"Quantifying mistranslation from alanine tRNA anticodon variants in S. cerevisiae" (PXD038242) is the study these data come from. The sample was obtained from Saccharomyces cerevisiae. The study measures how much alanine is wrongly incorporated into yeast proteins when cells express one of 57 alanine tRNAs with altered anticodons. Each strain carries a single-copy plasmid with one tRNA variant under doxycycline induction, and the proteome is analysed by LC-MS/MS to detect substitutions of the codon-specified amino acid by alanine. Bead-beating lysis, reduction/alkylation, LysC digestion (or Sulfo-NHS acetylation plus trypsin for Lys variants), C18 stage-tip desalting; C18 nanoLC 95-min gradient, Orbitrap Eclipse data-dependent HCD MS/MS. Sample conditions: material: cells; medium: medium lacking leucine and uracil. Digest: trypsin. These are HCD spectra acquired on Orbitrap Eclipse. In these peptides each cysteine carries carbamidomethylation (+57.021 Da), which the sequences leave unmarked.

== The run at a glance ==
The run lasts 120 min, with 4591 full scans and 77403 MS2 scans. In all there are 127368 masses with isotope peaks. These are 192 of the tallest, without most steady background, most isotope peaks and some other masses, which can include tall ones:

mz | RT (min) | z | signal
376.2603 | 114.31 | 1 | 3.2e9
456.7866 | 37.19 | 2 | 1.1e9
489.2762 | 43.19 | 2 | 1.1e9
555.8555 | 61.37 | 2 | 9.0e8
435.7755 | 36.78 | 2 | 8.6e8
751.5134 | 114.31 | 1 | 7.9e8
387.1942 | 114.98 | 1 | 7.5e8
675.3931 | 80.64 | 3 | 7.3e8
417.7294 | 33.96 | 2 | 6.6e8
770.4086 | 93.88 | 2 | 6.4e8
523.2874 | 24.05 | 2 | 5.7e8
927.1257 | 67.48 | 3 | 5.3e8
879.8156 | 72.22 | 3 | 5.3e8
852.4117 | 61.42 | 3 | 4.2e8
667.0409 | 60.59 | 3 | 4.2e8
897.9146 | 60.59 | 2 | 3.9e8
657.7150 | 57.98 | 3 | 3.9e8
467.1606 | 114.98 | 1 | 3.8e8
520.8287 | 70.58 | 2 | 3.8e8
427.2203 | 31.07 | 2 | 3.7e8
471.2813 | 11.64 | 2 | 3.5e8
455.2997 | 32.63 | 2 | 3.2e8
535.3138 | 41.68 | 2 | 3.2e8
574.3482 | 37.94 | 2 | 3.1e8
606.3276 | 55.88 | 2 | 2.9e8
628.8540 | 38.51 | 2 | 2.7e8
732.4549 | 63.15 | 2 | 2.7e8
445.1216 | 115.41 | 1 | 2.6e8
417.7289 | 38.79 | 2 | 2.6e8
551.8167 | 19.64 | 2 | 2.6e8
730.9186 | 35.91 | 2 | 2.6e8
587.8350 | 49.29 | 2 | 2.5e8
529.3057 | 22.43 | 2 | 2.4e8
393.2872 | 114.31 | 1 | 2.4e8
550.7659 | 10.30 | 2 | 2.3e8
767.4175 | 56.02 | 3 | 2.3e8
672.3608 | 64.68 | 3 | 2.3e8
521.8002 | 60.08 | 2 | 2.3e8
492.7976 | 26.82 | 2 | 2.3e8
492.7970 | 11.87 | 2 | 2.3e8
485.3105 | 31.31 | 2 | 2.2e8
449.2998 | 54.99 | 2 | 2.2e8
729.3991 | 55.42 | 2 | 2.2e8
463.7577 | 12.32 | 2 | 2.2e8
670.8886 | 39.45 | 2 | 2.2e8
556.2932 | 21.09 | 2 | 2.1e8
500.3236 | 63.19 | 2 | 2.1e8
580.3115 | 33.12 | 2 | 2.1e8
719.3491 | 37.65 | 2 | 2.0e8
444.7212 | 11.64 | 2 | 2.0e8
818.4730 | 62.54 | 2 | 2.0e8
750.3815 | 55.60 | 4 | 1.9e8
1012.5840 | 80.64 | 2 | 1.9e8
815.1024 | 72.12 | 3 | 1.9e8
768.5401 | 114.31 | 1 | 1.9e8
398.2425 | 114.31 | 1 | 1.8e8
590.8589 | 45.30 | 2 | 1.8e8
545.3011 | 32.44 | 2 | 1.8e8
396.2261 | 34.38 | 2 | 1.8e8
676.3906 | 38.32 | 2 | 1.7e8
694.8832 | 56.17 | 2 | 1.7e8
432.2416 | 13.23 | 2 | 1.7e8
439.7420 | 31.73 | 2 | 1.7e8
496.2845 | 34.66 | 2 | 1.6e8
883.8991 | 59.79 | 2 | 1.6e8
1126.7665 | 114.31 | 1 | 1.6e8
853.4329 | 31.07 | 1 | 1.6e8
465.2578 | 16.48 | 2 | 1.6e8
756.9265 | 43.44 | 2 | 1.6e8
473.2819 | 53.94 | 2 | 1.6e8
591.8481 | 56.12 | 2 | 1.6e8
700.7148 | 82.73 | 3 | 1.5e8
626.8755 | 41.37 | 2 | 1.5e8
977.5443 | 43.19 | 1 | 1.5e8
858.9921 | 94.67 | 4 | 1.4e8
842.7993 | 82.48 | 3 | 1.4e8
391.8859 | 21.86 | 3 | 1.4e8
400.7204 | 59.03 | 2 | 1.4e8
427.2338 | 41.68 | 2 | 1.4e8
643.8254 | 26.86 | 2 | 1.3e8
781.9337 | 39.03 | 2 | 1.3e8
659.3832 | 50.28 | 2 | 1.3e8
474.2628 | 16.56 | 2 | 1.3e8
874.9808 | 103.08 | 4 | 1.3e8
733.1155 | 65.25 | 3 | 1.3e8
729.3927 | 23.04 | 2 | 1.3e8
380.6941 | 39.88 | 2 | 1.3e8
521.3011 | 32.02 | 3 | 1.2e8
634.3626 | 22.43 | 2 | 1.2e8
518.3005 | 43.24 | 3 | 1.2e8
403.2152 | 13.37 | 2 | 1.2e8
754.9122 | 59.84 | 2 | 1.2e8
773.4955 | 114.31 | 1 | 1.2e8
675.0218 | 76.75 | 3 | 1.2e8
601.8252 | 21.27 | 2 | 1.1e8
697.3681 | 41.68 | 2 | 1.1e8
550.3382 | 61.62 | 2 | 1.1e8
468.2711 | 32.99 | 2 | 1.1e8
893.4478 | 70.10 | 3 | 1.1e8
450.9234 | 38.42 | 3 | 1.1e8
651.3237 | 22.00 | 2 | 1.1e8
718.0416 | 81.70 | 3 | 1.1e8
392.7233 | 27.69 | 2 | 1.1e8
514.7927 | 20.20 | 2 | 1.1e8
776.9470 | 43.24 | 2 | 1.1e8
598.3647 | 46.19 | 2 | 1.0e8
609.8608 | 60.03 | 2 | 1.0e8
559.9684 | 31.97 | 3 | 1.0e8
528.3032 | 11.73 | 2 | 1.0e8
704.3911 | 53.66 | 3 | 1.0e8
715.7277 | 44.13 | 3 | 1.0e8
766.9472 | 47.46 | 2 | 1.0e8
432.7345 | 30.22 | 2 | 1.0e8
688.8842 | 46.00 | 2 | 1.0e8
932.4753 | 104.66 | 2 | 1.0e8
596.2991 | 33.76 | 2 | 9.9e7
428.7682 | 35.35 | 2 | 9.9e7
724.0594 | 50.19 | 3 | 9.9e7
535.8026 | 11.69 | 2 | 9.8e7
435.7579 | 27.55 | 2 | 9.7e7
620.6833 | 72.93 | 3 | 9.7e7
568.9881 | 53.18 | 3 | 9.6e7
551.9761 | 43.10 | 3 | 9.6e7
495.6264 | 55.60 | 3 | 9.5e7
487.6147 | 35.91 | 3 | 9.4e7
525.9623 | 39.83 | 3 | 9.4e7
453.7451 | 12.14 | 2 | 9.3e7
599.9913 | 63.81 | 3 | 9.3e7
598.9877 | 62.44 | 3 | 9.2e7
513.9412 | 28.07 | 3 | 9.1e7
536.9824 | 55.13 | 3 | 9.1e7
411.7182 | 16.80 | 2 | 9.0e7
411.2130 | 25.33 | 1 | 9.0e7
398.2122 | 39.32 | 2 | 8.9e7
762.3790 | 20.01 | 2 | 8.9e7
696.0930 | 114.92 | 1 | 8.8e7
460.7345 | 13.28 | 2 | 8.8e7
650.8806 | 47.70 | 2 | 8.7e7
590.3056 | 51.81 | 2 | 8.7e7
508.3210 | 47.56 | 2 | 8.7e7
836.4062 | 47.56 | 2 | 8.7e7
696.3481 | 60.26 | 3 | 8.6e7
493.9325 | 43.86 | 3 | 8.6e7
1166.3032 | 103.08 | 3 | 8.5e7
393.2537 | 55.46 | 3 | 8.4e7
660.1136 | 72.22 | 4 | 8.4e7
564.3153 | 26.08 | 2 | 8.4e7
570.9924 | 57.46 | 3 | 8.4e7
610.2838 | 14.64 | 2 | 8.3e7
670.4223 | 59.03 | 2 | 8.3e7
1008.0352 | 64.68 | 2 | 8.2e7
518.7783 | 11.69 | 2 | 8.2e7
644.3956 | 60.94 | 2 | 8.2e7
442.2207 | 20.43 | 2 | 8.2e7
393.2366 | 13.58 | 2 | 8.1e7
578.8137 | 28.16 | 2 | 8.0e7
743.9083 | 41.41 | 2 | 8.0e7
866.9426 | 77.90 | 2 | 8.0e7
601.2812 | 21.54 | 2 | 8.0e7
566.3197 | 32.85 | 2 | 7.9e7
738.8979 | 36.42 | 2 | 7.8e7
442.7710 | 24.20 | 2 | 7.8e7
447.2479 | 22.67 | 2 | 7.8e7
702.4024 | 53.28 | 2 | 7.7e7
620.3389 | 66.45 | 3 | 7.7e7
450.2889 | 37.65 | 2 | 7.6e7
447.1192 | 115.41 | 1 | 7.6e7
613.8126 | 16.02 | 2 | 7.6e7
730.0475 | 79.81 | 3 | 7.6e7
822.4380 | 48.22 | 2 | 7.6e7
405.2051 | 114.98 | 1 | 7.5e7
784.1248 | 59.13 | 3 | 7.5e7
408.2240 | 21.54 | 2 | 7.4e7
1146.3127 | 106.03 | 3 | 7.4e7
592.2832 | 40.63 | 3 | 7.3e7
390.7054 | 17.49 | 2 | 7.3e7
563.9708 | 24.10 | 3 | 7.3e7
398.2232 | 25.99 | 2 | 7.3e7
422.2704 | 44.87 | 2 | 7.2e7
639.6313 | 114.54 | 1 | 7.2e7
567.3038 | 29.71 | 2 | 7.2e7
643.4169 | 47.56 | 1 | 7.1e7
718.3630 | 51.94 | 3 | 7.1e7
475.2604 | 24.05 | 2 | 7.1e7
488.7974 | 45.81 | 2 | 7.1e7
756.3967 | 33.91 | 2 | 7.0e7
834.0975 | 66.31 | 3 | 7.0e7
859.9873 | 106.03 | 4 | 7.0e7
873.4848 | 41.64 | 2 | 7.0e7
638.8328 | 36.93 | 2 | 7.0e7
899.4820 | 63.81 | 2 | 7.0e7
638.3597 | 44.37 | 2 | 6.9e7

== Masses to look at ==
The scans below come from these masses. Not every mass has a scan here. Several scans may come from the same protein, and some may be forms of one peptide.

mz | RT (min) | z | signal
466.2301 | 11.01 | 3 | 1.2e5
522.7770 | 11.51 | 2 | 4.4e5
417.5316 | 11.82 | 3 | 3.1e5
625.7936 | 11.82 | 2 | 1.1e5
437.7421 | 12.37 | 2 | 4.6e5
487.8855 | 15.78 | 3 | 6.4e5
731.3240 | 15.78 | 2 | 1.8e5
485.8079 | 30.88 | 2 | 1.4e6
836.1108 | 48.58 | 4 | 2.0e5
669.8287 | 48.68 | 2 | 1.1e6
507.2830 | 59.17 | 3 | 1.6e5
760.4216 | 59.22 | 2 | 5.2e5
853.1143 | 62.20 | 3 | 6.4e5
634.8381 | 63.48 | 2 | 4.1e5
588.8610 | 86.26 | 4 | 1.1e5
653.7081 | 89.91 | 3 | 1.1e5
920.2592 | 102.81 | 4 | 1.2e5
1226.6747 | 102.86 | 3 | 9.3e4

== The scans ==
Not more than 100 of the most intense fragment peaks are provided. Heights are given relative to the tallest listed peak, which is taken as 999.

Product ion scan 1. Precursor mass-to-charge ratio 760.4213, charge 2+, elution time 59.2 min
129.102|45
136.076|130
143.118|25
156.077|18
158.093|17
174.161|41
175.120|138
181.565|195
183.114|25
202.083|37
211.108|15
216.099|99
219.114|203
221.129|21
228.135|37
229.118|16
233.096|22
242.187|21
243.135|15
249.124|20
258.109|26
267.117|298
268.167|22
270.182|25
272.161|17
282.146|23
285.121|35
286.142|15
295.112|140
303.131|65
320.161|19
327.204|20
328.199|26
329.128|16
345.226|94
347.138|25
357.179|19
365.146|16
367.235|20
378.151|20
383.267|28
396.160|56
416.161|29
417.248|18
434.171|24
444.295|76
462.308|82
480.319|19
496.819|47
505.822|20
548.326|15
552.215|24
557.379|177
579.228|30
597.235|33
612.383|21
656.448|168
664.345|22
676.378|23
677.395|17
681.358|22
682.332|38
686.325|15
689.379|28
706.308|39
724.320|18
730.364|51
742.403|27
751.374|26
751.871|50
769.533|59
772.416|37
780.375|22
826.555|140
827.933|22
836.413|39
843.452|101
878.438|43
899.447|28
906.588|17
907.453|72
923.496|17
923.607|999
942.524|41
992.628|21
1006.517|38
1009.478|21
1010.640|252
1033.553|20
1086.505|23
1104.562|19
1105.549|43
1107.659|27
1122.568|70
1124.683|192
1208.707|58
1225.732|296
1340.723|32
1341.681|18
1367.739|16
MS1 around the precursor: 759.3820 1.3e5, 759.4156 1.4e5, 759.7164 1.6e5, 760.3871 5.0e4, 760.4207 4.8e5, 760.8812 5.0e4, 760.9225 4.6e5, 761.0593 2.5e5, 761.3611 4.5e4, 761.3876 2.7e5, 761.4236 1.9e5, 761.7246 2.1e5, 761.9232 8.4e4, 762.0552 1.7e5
Putative peptide: YMTNSPGLVLVK[Acetyl]R
Reliability: very strong
Alternative assignments: none close
From: Aspartyl aminopeptidase 4 (APE4, P38821)
Ions assigned: 136.076 [Y immonium], 143.118 [K(ac) immonium], 158.093 [y1-NH3], 175.120 [y1], 202.083 [internal NS], 216.099 [internal TN], 233.096 [internal MT], 242.187 [internal VK[Acetyl]-CO], 267.117 [a2], 268.167 [internal PGL], 270.182 [internal VK[Acetyl]], 285.121 [internal TNS-H2O], 295.112 [b2], 303.131 [internal TNS], 328.199 [y2-NH3], 329.128 [internal MTN-H2O], 345.226 [y2], 347.138 [internal MTN], 367.235 [internal PGLV], 378.151 [b3-H2O], 383.267 [internal LVK[Acetyl]], 396.160 [b3], 434.171 [internal MTNS], 444.295 [y3], 462.308 [y8(2+)], 480.319 [internal PGLVL], 496.819 [y9-H2O(2+)], 505.822 [y9(2+)], 557.379 [y4], 579.228 [b5-H2O], 597.235 [b5], 656.448 [y5], 769.533 [y6], 826.555 [y7], 906.588 [y8-NH3], 923.607 [y8], 992.628 [y9-H2O], 1010.640 [y9], 1107.659 [y10-NH3], 1124.683 [y10], 1208.707 [y11-NH3], 1225.732 [y11]

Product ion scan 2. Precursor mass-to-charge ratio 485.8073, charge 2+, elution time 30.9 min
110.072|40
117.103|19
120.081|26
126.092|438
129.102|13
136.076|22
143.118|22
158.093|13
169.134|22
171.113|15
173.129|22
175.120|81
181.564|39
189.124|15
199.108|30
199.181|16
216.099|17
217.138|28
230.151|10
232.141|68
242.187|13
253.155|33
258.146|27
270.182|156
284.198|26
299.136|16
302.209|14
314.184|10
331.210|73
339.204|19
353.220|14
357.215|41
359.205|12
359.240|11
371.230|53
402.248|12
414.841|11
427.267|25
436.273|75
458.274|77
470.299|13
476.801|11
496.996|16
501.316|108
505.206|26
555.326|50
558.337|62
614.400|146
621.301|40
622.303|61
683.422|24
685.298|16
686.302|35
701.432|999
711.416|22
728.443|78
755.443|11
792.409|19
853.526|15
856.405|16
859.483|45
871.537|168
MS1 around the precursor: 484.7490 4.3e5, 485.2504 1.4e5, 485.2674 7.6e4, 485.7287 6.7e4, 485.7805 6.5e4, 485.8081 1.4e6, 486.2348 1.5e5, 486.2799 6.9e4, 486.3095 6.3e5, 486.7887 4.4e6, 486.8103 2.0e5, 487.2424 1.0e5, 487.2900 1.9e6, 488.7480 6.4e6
Putative peptide: VK[Acetyl]SLK[Acetyl]VGR
Reliability: strong
Alternative assignments: none close
From: Protein PAL1 (PAL1, Q05518)
Ions assigned: 126.092 [K(ac)-NH3 immonium], 143.118 [K(ac) immonium], 158.093 [y1-NH3], 175.120 [y1], 230.151 [internal K[Acetyl]S-CO], 232.141 [y2], 242.187 [a2], 253.155 [b2-NH3], 258.146 [internal K[Acetyl]S], 270.182 [b2], 284.198 [internal LK[Acetyl]], 314.184 [y3-NH3], 331.210 [y3], 339.204 [b3-H2O], 353.220 [internal K[Acetyl]SL-H2O], 357.215 [b3], 371.230 [internal K[Acetyl]SL], 427.267 [y7-H2O(2+)], 436.273 [y7(2+)], 470.299 [b4], 476.801 [precursor-H2O(2+)], 501.316 [y4], 614.400 [y5], 683.422 [y6-H2O], 701.432 [y6], 853.526 [y7-H2O], 871.537 [y7]

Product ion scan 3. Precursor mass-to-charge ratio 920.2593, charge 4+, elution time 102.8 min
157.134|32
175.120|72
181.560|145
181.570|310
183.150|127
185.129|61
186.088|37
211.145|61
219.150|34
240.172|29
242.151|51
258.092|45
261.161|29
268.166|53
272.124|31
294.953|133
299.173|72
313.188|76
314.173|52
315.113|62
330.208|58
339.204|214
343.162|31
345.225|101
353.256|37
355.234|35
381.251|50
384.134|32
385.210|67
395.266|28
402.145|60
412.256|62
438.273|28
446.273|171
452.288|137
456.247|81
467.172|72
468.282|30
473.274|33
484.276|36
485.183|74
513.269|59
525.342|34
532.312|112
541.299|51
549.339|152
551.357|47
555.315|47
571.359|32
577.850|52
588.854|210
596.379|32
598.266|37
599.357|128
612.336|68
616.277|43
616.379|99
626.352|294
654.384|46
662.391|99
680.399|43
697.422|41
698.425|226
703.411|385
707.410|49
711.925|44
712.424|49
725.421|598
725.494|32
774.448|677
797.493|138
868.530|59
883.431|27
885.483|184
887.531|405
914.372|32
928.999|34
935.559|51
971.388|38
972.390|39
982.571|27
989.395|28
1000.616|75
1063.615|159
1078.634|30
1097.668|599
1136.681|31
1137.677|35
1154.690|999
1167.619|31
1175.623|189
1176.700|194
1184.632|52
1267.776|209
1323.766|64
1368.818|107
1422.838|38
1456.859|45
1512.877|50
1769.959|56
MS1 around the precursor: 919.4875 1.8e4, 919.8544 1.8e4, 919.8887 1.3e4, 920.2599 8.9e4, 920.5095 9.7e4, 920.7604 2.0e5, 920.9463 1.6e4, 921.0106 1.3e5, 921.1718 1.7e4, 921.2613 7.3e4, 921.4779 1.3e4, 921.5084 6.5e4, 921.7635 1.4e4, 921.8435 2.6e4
Putative peptide: LAEAAK[Acetyl]VPLQLFVVANDSPCGSTIGPILASK[Acetyl]TGIR
Reliability: strong
Alternative assignments: none close
From: Aspartyl aminopeptidase 4 (APE4, P38821)
Ions assigned: 157.134 [a2], 175.120 [y1], 183.150 [internal PL-CO], 185.129 [b2], 186.088 [internal AN], 211.145 [internal PL], 242.151 [internal AK[Acetyl]], 258.092 [internal PC], 261.161 [internal LF], 268.166 [internal IGP], 272.124 [internal AEA], 313.188 [internal AAK[Acetyl]], 314.173 [b3], 315.113 [internal PCG], 339.204 [internal PLQ], 343.162 [internal AEAA], 345.225 [y3], 355.234 [internal LQL], 381.251 [internal IGPI], 385.210 [b4], 395.266 [internal PILA], 402.145 [internal SPCG], 412.256 [internal AAK[Acetyl]V], 438.273 [internal AK[Acetyl]VP], 446.273 [y4], 452.288 [internal PLQL], 456.247 [b5], 468.282 [b9(2+)], 532.312 [b10(2+)], 549.339 [y10(2+)], 577.850 [y11(2+)], 588.854 [b11(2+)], 599.357 [y5-NH3], 616.277 [internal PCGSTI], 616.379 [y5], 626.352 [b6], 662.391 [b12(2+)], 697.422 [a7], 698.425 [internal PLQLFV], 703.411 [y6], 707.410 [b7-H2O], 711.925 [b13(2+)], 712.424 [b13(2+) iso1], 725.421 [b7], 774.448 [y7], 885.483 [y17(2+)], 887.531 [y8], 928.999 [y18(2+)], 935.559 [b9], 1000.616 [y9], 1063.615 [b10], 1097.668 [y10], 1136.681 [y11-H2O], 1137.677 [y11-H2O iso1], 1154.690 [y11], 1176.700 [b11], 1267.776 [y12], 1323.766 [b12], 1368.818 [y13], 1422.838 [b13], 1512.877 [y15], 1769.959 [y17]

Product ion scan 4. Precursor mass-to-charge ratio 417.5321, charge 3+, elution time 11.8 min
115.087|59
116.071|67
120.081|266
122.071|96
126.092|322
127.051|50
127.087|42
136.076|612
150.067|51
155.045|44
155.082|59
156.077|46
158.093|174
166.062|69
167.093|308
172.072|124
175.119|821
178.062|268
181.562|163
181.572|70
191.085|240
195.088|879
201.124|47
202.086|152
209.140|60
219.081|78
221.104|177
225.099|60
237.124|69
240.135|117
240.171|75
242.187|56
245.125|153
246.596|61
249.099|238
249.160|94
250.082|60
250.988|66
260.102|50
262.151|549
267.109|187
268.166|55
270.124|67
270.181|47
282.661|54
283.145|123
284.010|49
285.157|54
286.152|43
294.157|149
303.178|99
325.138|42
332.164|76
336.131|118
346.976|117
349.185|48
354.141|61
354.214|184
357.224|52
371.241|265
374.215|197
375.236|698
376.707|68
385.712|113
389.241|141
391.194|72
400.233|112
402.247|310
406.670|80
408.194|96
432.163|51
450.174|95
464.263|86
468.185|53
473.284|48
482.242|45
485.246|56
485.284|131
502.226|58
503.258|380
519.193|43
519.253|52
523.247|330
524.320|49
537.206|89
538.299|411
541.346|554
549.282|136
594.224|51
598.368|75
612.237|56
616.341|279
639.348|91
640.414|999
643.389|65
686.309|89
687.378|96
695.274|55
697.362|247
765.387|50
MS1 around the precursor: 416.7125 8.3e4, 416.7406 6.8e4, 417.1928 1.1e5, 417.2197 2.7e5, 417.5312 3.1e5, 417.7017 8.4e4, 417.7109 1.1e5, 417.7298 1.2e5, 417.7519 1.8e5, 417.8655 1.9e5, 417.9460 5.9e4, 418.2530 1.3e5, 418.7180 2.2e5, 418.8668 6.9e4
Putative peptide: EHSNSGTYISR
Reliability: very strong
Alternative assignments: none close
From: Protein PAL1 (PAL1, Q05518)
Ions assigned: 136.076 [Y immonium], 158.093 [y1-NH3], 175.119 [y1], 245.125 [y2-NH3], 249.099 [b2-H2O], 262.151 [y2], 267.109 [b2], 336.131 [b3-H2O], 354.141 [b3], 357.224 [y3-H2O], 375.236 [y3], 450.174 [b4-H2O], 468.185 [b4], 537.206 [b5-H2O], 538.299 [y4], 594.224 [b6-H2O], 612.237 [b6], 639.348 [y5], 695.274 [b7-H2O], 765.387 [y7-H2O]

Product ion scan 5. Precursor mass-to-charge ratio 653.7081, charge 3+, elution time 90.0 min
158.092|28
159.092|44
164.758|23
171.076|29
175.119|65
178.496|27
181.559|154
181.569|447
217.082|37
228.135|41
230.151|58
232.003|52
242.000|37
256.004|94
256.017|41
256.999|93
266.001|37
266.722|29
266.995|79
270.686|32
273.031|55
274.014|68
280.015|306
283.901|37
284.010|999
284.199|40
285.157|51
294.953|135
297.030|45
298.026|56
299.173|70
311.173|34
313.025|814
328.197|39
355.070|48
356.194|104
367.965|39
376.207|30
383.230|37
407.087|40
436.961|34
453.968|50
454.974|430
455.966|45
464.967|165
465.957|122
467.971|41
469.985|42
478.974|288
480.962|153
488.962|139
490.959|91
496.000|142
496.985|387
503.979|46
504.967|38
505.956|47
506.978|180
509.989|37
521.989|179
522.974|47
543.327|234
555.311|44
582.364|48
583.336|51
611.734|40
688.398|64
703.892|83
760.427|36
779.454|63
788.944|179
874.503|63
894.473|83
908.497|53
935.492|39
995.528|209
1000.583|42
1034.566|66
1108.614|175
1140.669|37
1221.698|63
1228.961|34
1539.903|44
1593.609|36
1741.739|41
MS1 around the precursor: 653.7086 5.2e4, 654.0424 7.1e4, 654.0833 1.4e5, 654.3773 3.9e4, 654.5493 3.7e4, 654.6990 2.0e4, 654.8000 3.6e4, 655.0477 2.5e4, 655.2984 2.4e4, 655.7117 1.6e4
Putative peptide: [Acetyl]-GIK[Acetyl]GLNAIISEHVPSAIR
Reliability: strong
Alternative assignments: none close
From: Flap endonuclease 1 (RAD27, P26793)
Ions assigned: 158.092 [y1-NH3], 175.119 [y1], 383.230 [b3], 543.327 [y5], 703.892 [y13(2+)], 760.427 [y14(2+)], 779.454 [y7], 788.944 [y15(2+)], 908.497 [y8], 995.528 [y9], 1108.614 [y10], 1221.698 [y11]

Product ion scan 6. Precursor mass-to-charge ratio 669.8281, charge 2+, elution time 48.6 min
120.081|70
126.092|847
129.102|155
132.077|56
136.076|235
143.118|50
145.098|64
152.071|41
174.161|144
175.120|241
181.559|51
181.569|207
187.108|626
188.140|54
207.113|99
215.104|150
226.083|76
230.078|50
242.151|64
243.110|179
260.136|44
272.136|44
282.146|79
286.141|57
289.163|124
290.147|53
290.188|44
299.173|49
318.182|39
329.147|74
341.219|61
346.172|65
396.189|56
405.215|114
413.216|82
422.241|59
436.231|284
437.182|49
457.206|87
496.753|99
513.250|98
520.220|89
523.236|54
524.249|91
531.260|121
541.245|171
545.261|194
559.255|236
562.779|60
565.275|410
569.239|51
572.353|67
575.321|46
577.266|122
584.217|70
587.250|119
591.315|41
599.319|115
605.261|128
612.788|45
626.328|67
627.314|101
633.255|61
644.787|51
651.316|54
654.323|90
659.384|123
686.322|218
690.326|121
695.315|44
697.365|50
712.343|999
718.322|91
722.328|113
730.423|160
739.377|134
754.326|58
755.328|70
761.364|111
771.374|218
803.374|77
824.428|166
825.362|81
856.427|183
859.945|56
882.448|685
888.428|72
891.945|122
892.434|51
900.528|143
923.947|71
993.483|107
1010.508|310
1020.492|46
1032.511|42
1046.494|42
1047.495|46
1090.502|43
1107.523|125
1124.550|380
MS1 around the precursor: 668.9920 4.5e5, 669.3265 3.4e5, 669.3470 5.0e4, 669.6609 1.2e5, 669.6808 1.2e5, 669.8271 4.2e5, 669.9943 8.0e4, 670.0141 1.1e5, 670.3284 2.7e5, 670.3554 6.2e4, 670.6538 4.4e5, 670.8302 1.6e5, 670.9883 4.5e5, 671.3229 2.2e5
Putative peptide: DVNQK[Acetyl]FEFNR
Reliability: very strong
Alternative assignments: none close
From: Aspartyl aminopeptidase 4 (APE4, P38821)
Ions assigned: 120.081 [F immonium], 126.092 [K(ac)-NH3 immonium], 143.118 [K(ac) immonium], 175.120 [y1], 187.108 [a2], 215.104 [b2], 272.136 [y2-NH3], 289.163 [y2], 329.147 [b3], 413.216 [internal NQK[Acetyl]], 436.231 [y3], 457.206 [b4], 496.753 [y7-H2O(2+)], 562.779 [y8(2+)], 565.275 [y4], 599.319 [a5], 627.314 [b5], 695.315 [y5-NH3], 712.343 [y5], 882.448 [y6], 993.483 [y7-NH3], 1010.508 [y7], 1107.523 [y8-NH3], 1124.550 [y8]

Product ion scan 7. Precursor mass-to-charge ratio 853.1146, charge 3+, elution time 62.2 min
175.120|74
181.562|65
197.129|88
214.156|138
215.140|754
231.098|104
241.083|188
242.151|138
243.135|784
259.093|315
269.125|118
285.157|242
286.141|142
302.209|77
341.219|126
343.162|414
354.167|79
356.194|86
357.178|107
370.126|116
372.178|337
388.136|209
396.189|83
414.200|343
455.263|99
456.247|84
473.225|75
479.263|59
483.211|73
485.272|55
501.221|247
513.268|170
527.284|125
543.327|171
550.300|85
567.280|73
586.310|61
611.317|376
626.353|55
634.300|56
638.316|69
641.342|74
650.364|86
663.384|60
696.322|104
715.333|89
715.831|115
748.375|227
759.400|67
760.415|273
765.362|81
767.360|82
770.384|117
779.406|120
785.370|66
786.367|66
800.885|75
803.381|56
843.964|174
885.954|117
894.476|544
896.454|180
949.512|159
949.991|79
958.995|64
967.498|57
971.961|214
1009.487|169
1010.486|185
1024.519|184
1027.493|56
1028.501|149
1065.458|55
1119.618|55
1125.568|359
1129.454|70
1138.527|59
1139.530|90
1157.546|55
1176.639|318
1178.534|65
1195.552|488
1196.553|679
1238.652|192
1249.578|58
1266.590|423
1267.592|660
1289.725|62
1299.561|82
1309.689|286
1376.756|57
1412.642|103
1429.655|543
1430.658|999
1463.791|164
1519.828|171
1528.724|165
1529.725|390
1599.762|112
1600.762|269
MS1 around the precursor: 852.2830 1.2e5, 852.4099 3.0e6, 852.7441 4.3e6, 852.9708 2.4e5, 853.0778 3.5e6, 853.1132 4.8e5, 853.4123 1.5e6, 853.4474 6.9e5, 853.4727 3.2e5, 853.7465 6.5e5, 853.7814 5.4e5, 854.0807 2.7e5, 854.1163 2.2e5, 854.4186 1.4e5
Putative peptide: AVGGK[Acetyl]WEPGNPIAITGAHTDSPALR
Reliability: very strong
Alternative assignments: none close
From: Aspartyl aminopeptidase 4 (APE4, P38821)
Ions assigned: 175.120 [y1], 269.125 [internal PGN], 285.157 [b4], 455.263 [b5], 479.263 [internal PGNPI], 543.327 [y5], 550.300 [internal PGNPIA], 611.317 [y12-NH3(2+)], 641.342 [b6], 759.400 [y7], 760.415 [y15(2+)], 770.384 [b7], 885.954 [y18-NH3(2+)], 894.476 [y18(2+)], 896.454 [y8], 949.991 [y19-H2O(2+)], 958.995 [y19(2+)], 967.498 [y9], 1024.519 [y10], 1125.568 [y11], 1238.652 [y12], 1309.689 [y13], 1519.828 [y15]

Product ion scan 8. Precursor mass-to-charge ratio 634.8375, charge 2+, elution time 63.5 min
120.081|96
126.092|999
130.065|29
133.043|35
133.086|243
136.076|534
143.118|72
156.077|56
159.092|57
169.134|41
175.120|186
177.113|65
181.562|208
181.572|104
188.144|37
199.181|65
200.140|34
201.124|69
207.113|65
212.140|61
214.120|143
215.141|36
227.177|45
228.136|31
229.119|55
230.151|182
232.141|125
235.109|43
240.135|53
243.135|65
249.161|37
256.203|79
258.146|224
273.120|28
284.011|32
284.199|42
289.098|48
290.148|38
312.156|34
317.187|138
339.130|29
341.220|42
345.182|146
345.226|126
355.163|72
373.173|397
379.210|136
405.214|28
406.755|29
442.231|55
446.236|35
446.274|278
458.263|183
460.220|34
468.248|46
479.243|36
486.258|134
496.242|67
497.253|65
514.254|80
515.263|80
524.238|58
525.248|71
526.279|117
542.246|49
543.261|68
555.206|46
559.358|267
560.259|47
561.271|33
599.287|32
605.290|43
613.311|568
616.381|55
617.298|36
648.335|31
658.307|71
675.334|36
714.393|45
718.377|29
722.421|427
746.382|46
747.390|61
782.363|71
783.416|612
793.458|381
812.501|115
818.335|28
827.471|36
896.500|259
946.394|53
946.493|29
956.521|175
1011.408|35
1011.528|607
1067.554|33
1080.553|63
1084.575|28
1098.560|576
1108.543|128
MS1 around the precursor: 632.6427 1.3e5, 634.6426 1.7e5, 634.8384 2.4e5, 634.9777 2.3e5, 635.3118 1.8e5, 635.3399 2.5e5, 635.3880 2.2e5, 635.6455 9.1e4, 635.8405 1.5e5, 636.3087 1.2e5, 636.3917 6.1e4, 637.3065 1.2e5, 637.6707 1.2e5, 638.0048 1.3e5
Putative peptide: K[Acetyl]SDIK[Acetyl]SFFGR
Reliability: strong
Alternative assignments: none close
From: Flap endonuclease 1 (RAD27, P26793)
Ions assigned: 120.081 [F immonium], 126.092 [K(ac)-NH3 immonium], 143.118 [a1], 175.120 [y1], 230.151 [a2], 232.141 [y2], 240.135 [b2-H2O], 258.146 [b2], 355.163 [b3-H2O], 373.173 [b3], 379.210 [y3], 405.214 [internal K[Acetyl]SF], 458.263 [a4], 468.248 [b4-H2O], 486.258 [b4], 526.279 [y4], 613.311 [y5], 783.416 [y6], 896.500 [y7], 1011.528 [y8], 1080.553 [y9-H2O], 1098.560 [y9]

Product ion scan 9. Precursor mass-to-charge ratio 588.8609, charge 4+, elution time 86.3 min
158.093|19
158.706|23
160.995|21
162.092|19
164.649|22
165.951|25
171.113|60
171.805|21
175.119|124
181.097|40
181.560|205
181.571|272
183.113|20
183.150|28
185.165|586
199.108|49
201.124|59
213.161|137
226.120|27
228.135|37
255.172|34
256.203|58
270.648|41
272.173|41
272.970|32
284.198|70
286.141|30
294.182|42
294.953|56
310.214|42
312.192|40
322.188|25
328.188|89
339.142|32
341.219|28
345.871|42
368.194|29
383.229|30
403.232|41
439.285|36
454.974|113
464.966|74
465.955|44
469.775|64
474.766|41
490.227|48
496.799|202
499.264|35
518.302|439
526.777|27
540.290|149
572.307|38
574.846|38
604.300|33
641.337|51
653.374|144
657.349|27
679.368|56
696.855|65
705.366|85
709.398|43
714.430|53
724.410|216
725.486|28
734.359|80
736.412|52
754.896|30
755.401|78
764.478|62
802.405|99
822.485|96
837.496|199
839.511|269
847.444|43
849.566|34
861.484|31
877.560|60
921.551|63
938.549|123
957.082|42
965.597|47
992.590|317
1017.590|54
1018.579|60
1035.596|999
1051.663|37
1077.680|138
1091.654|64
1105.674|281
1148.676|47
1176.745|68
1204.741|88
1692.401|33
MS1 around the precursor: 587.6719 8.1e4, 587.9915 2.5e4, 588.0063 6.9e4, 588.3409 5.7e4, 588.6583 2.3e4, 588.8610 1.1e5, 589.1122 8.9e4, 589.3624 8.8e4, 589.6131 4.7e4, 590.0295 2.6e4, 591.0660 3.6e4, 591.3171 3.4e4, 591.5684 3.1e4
Putative peptide: LVDLNRPLLK[Acetyl]IPTLAIHLDR
Reliability: very strong
Alternative assignments: none close
From: Aspartyl aminopeptidase 4 (APE4, P38821)
Ions assigned: 158.093 [y1-NH3], 171.113 [internal PT-CO], 175.119 [y1], 181.097 [internal PT-H2O], 185.165 [a2], 199.108 [internal PT], 213.161 [b2], 228.135 [internal LN], 256.203 [internal LK[Acetyl]-CO], 270.648 [y4(2+)], 284.198 [internal LK[Acetyl]], 294.182 [internal IPT-H2O], 312.192 [internal IPT], 322.188 [internal AIH], 328.188 [b3], 345.871 [y9(3+)], 383.229 [internal PTLA], 403.232 [y3], 469.775 [y8(2+)], 499.264 [internal DLNR], 518.302 [y9(2+)], 540.290 [y4], 574.846 [y10(2+)], 653.374 [y5], 724.410 [y6], 837.496 [y7], 921.551 [b8], 938.549 [y8], 1018.579 [y9-NH3], 1035.596 [y9], 1148.676 [y10], 1176.745 [a10], 1204.741 [b10]

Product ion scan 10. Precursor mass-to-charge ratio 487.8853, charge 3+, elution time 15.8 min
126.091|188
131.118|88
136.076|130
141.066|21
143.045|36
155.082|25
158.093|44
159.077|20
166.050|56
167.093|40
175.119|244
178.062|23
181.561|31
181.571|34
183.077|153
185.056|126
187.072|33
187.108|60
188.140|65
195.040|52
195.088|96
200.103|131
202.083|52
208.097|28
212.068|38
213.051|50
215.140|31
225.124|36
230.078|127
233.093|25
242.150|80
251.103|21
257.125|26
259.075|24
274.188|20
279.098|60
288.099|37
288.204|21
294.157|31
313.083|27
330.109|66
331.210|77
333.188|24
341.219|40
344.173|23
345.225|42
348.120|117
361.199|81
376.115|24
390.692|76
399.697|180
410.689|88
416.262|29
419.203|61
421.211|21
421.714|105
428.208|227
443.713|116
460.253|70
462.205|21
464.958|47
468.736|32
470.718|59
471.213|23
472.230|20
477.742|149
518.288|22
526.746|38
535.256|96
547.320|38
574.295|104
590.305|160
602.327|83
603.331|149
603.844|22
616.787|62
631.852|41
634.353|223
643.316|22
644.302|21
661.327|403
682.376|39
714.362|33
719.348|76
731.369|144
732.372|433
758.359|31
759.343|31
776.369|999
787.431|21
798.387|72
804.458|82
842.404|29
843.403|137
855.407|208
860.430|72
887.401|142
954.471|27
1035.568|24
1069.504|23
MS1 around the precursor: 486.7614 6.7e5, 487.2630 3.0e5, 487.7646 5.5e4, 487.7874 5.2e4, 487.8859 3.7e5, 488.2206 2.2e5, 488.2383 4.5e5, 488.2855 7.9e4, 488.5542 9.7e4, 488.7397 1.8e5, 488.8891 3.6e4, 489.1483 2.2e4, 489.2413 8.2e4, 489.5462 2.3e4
Putative peptide: DNYDVGHSNEGVR
Reliability: very strong
Alternative assignments: none close
From: Protein PAL1 (PAL1, Q05518)
Ions assigned: 136.076 [Y immonium], 158.093 [y1-NH3], 175.119 [y1], 202.083 [a2], 212.068 [b2-H2O], 213.051 [b2-NH3], 230.078 [b2], 274.188 [y2], 294.157 [internal VGH], 331.210 [y3], 376.115 [b3-NH3], 390.692 [y7-H2O(2+)], 399.697 [y7(2+)], 419.203 [y8-H2O(2+)], 428.208 [y8(2+)], 460.253 [y4], 468.736 [y9-H2O(2+)], 477.742 [y9(2+)], 526.746 [y10-NH3(2+)], 535.256 [y10(2+)], 574.295 [y5], 616.787 [y11(2+)], 643.316 [y6-H2O], 644.302 [y6-NH3], 661.327 [y6], 798.387 [y7], 855.407 [y8], 954.471 [y9], 1069.504 [y10]

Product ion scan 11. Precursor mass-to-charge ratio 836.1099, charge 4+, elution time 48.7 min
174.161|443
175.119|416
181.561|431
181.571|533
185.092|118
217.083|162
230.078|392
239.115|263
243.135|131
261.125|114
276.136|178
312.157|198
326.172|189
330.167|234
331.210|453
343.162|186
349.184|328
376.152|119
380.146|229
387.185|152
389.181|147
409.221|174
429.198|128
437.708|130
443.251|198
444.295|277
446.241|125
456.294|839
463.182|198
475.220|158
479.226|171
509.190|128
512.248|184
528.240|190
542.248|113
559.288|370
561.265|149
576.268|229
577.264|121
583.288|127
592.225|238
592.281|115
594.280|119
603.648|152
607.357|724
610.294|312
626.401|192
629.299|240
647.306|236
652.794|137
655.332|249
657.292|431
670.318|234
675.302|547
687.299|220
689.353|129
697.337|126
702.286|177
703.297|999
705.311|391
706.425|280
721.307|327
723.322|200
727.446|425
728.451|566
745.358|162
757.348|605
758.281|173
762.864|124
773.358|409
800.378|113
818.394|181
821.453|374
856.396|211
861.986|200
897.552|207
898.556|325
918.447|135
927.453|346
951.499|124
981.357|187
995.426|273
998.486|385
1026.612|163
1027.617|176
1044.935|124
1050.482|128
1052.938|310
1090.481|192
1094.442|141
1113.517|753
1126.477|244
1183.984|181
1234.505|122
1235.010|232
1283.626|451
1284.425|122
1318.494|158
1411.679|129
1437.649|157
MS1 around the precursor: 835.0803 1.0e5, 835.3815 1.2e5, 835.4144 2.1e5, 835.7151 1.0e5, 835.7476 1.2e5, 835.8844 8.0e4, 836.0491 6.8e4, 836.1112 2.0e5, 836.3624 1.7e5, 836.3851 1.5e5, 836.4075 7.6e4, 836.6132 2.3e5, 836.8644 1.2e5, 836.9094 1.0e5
Putative peptide: THK[Acetyl]SNYTTDFDGQDDHNEDEEDVYLGVR
Reliability: very strong
Alternative assignments: none close
From: Protein PAL1 (PAL1, Q05518)
Ions assigned: 175.119 [y1], 239.115 [b2], 331.210 [y3], 387.185 [b6(2+)], 409.221 [b3], 429.198 [b7-NH3(2+)], 437.708 [b7(2+)], 444.295 [y4], 479.226 [b4-NH3], 592.281 [b5-H2O], 607.357 [y5], 610.294 [b5], 705.311 [b12(2+)], 706.425 [y6], 773.358 [b6], 821.453 [y7], 856.396 [b7-H2O], 995.426 [y17(2+)], 1052.938 [y18(2+)], 1090.481 [b9], 1126.477 [y19(2+)], 1183.984 [y20(2+)], 1234.505 [y21(2+)], 1235.010 [y21(2+) iso1], 1318.494 [b22(2+)], 1437.649 [y12]

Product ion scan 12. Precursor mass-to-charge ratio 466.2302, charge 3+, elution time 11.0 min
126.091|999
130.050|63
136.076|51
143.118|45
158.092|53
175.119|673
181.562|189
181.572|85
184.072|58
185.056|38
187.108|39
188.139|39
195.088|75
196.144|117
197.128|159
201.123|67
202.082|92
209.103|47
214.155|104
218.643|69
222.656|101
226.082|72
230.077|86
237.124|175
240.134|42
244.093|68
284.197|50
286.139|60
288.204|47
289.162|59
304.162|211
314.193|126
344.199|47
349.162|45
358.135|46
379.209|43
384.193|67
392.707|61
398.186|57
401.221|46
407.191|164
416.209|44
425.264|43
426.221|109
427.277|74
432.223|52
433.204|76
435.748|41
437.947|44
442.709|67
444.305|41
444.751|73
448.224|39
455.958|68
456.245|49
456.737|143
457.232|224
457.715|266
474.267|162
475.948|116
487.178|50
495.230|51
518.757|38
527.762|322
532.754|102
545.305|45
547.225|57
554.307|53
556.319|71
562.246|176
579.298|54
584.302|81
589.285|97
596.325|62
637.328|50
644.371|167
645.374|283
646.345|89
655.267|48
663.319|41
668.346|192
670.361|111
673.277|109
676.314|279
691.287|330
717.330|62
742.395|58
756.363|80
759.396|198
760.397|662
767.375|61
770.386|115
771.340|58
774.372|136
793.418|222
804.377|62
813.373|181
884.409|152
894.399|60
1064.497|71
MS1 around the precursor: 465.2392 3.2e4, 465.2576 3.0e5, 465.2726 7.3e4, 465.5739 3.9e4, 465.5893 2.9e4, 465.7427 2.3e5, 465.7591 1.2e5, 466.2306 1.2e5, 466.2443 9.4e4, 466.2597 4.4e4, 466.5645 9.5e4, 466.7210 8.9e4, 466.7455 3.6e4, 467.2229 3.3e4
Putative peptide: NDIK[Acetyl]AHSYHNR
Reliability: very strong
Alternative assignments: none close
From: Protein PAL1 (PAL1, Q05518)
Ions assigned: 126.091 [K(ac)-NH3 immonium], 136.076 [Y immonium], 143.118 [K(ac) immonium], 158.092 [y1-NH3], 175.119 [y1], 202.082 [a2], 230.077 [b2], 289.162 [y2], 379.209 [internal K[Acetyl]AH], 398.186 [y6-H2O(2+)], 407.191 [y6(2+)], 426.221 [y3], 442.709 [y7(2+)], 518.757 [y8-H2O(2+)], 527.762 [y8(2+)], 584.302 [b5], 589.285 [y4], 676.314 [y5], 813.373 [y6], 884.409 [y7]
Likely interfering peptide: QLEEEER, charge 2, m/z 466.72; its peaks: 304.162 [y2], 433.204 [y3], 562.246 [y4], 691.287 [y5], 804.377 [y6]

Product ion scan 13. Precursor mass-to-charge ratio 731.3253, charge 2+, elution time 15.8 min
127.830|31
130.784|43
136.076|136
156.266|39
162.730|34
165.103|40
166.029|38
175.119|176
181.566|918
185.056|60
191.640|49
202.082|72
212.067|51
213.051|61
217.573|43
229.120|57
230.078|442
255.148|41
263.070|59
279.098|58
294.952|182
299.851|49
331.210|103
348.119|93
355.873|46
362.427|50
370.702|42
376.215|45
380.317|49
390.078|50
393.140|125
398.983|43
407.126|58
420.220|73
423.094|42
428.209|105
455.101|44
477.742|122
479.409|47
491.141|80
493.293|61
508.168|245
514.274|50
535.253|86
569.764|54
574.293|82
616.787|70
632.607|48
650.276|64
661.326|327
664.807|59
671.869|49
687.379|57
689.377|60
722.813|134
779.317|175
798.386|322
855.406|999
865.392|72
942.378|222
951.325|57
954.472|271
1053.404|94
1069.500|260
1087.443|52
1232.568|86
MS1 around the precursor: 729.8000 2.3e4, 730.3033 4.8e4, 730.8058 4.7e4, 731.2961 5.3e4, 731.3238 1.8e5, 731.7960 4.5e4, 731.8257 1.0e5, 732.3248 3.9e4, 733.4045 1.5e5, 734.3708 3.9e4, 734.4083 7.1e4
The same neutral mass as scan 10, at another charge and at about the same time. The peaks in common include scan 10's y7, y8, y8(2+), y9, y9(2+), y10, y10(2+) and y11(2+).
Putative peptide: DNYDVGHSNEGVR
Reliability: very strong
Alternative assignments: none close
From: Protein PAL1 (PAL1, Q05518)
Ions assigned: 136.076 [Y immonium], 175.119 [y1], 202.082 [a2], 212.067 [b2-H2O], 213.051 [b2-NH3], 230.078 [b2], 279.098 [internal YD], 331.210 [y3], 393.140 [b3], 428.209 [y8(2+)], 477.742 [y9(2+)], 491.141 [b4-NH3], 508.168 [b4], 535.253 [y10(2+)], 574.293 [y5], 616.787 [y11(2+)], 661.326 [y6], 664.807 [y12-H2O(2+)], 722.813 [precursor-NH3(2+)], 798.386 [y7], 855.406 [y8], 954.472 [y9], 1069.500 [y10], 1232.568 [y11]

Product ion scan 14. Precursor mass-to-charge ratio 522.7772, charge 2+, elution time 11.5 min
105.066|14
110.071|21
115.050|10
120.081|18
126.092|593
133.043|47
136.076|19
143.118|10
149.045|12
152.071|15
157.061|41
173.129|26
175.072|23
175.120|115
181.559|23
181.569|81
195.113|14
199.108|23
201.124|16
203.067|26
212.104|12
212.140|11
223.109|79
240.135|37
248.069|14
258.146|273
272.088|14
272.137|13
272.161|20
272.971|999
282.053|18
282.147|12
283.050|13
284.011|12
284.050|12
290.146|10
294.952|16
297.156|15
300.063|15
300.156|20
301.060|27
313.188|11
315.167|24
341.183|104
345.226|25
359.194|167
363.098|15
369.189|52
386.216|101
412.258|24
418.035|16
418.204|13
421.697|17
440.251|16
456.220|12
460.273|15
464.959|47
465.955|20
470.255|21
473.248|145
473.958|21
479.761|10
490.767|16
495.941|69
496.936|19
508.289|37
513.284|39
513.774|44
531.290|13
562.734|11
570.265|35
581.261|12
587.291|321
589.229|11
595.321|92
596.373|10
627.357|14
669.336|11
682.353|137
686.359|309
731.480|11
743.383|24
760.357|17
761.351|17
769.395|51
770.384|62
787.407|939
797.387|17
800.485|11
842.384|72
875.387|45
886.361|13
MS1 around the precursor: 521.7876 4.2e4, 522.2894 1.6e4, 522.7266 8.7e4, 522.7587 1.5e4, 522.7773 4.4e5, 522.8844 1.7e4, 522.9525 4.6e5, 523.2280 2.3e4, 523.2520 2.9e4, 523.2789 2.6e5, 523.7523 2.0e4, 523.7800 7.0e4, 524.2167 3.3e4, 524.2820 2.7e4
Putative peptide: SK[Acetyl]TVNSPNR
Reliability: very strong
Alternative assignments: none close
From: Protein PAL1 (PAL1, Q05518)
Ions assigned: 126.092 [K(ac)-NH3 immonium], 143.118 [K(ac) immonium], 173.129 [internal TV-CO], 175.120 [y1], 201.124 [internal TV], 212.104 [internal PN], 240.135 [b2-H2O], 258.146 [b2], 272.137 [y2-NH3], 272.161 [internal K[Acetyl]T], 297.156 [internal TVN-H2O], 315.167 [internal TVN], 341.183 [b3-H2O], 359.194 [b3], 369.189 [y3-NH3], 386.216 [y3], 440.251 [b4-H2O], 456.220 [y4-NH3], 470.255 [y8-H2O(2+)], 473.248 [y4], 513.774 [precursor-H2O(2+)], 570.265 [y5-NH3], 587.291 [y5], 669.336 [y6-NH3], 686.359 [y6], 769.395 [y7-H2O], 770.384 [y7-NH3], 787.407 [y7]

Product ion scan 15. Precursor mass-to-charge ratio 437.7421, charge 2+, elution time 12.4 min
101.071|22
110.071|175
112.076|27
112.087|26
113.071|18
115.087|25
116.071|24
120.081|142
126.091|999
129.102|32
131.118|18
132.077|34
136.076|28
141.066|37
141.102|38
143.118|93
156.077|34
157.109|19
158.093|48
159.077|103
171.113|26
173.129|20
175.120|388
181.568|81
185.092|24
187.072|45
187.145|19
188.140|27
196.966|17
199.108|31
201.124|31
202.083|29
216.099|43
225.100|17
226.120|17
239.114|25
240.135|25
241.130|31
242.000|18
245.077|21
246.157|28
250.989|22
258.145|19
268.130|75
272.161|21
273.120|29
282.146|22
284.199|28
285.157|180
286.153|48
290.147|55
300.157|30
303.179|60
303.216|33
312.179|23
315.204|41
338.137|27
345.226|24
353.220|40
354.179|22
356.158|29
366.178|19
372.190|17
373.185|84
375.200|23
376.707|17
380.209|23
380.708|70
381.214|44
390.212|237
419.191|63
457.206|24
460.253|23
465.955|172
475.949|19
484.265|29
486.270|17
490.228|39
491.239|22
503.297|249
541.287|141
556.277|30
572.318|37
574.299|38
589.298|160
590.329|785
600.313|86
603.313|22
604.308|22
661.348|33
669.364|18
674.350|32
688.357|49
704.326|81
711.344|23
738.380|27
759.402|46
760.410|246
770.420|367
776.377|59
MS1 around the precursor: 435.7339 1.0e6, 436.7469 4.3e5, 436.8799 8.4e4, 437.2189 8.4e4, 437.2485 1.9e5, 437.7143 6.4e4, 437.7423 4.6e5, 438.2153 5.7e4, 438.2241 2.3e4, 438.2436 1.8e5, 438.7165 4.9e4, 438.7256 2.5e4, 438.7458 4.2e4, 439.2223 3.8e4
Putative peptide: NK[Acetyl]SLSQR
Reliability: very strong
Alternative assignments: none close
From: Protein PAL1 (PAL1, Q05518)
Ions assigned: 101.071 [Q immonium], 112.087 [R-NH3 immonium], 126.091 [K(ac)-NH3 immonium], 143.118 [K(ac) immonium], 157.109 [y1-H2O], 158.093 [y1-NH3], 175.120 [y1], 268.130 [b2-NH3], 285.157 [b2], 286.153 [y2-NH3], 303.179 [y2], 354.179 [b3-H2O], 372.190 [b3], 373.185 [y3-NH3], 390.212 [y3], 486.270 [y4-NH3], 503.297 [y4], 572.318 [y5-H2O], 590.329 [y5]

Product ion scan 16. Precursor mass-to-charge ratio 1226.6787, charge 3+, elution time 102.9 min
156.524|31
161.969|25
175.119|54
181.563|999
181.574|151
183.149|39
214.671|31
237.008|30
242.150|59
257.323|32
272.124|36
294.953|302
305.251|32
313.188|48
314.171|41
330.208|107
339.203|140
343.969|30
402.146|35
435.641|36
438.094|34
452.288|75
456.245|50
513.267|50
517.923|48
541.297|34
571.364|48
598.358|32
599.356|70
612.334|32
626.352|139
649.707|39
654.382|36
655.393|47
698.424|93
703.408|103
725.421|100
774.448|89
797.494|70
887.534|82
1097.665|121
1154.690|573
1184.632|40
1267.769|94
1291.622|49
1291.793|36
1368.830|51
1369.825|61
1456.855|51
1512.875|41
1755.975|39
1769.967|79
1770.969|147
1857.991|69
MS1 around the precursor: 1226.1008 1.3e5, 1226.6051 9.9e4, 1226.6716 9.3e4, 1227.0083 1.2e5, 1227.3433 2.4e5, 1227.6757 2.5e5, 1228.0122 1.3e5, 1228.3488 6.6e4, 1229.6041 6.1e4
Putative peptide: LAEAAK[Acetyl]VPLQLFVVANDSPCGSTIGPILASK[Acetyl]TGIR
Reliability: weak
Alternative assignments: none close
From: Aspartyl aminopeptidase 4 (APE4, P38821), if the peptide is right
Ions assigned: 175.119 [y1], 272.124 [internal AEA], 313.188 [internal AAK[Acetyl]], 314.171 [b3], 339.203 [internal PLQ], 402.146 [internal SPCG], 452.288 [internal PLQL], 456.245 [b5], 598.358 [a6], 599.356 [y5-NH3], 626.352 [b6], 698.424 [internal PLQLFV], 703.408 [y6], 725.421 [b7], 774.448 [y7], 887.534 [y8], 1097.665 [y10], 1154.690 [y11], 1267.769 [y12], 1368.830 [y13], 1369.825 [y13 iso1], 1512.875 [y15], 1769.967 [y17], 1770.969 [y17 iso1]

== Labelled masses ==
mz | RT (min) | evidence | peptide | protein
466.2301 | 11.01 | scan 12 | NDIK[Acetyl]AHSYHNR | PAL1
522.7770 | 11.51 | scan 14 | SK[Acetyl]TVNSPNR | PAL1
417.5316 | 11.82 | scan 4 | EHSNSGTYISR | PAL1
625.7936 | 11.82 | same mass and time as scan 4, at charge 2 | EHSNSGTYISR | PAL1
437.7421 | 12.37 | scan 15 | NK[Acetyl]SLSQR | PAL1
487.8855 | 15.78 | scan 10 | DNYDVGHSNEGVR | PAL1
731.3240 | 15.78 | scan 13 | DNYDVGHSNEGVR | PAL1
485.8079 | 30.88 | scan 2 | VK[Acetyl]SLK[Acetyl]VGR | PAL1
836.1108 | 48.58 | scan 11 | THK[Acetyl]SNYTTDFDGQDDHNEDEEDVYLGVR | PAL1
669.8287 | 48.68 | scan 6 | DVNQK[Acetyl]FEFNR | APE4
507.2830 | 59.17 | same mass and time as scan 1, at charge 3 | YMTNSPGLVLVK[Acetyl]R | APE4
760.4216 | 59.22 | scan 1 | YMTNSPGLVLVK[Acetyl]R | APE4
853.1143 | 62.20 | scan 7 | AVGGK[Acetyl]WEPGNPIAITGAHTDSPALR | APE4
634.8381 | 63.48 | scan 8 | K[Acetyl]SDIK[Acetyl]SFFGR | RAD27
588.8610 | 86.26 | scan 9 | LVDLNRPLLK[Acetyl]IPTLAIHLDR | APE4
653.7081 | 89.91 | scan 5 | [Acetyl]-GIK[Acetyl]GLNAIISEHVPSAIR | RAD27
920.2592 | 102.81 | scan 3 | LAEAAK[Acetyl]VPLQLFVVANDSPCGSTIGPILASK[Acetyl]TGIR | APE4
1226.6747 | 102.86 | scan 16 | LAEAAK[Acetyl]VPLQLFVVANDSPCGSTIGPILASK[Acetyl]TGIR (only a guess) | APE4, if the peptide is right

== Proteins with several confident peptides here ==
- Scans 1, 3, 6, 7 and 9: 5 peptides of Aspartyl aminopeptidase 4 (APE4, P38821). These scans cover residues 80-104, 157-186 and 397-444 of its 490 residues. Scan 16 may belong here too.
- Scans 2, 4, 10, 11, 12, 13, 14 and 15: 7 peptides of Protein PAL1 (PAL1, Q05518). These scans cover residues 193-203, 372-382, 389-395, 420-432, 434-470 and 489-496 of its 499 residues.
- Scans 5 and 8: 2 peptides of Flap endonuclease 1 (RAD27, P26793). These scans cover residues 2-29 of its 382 residues.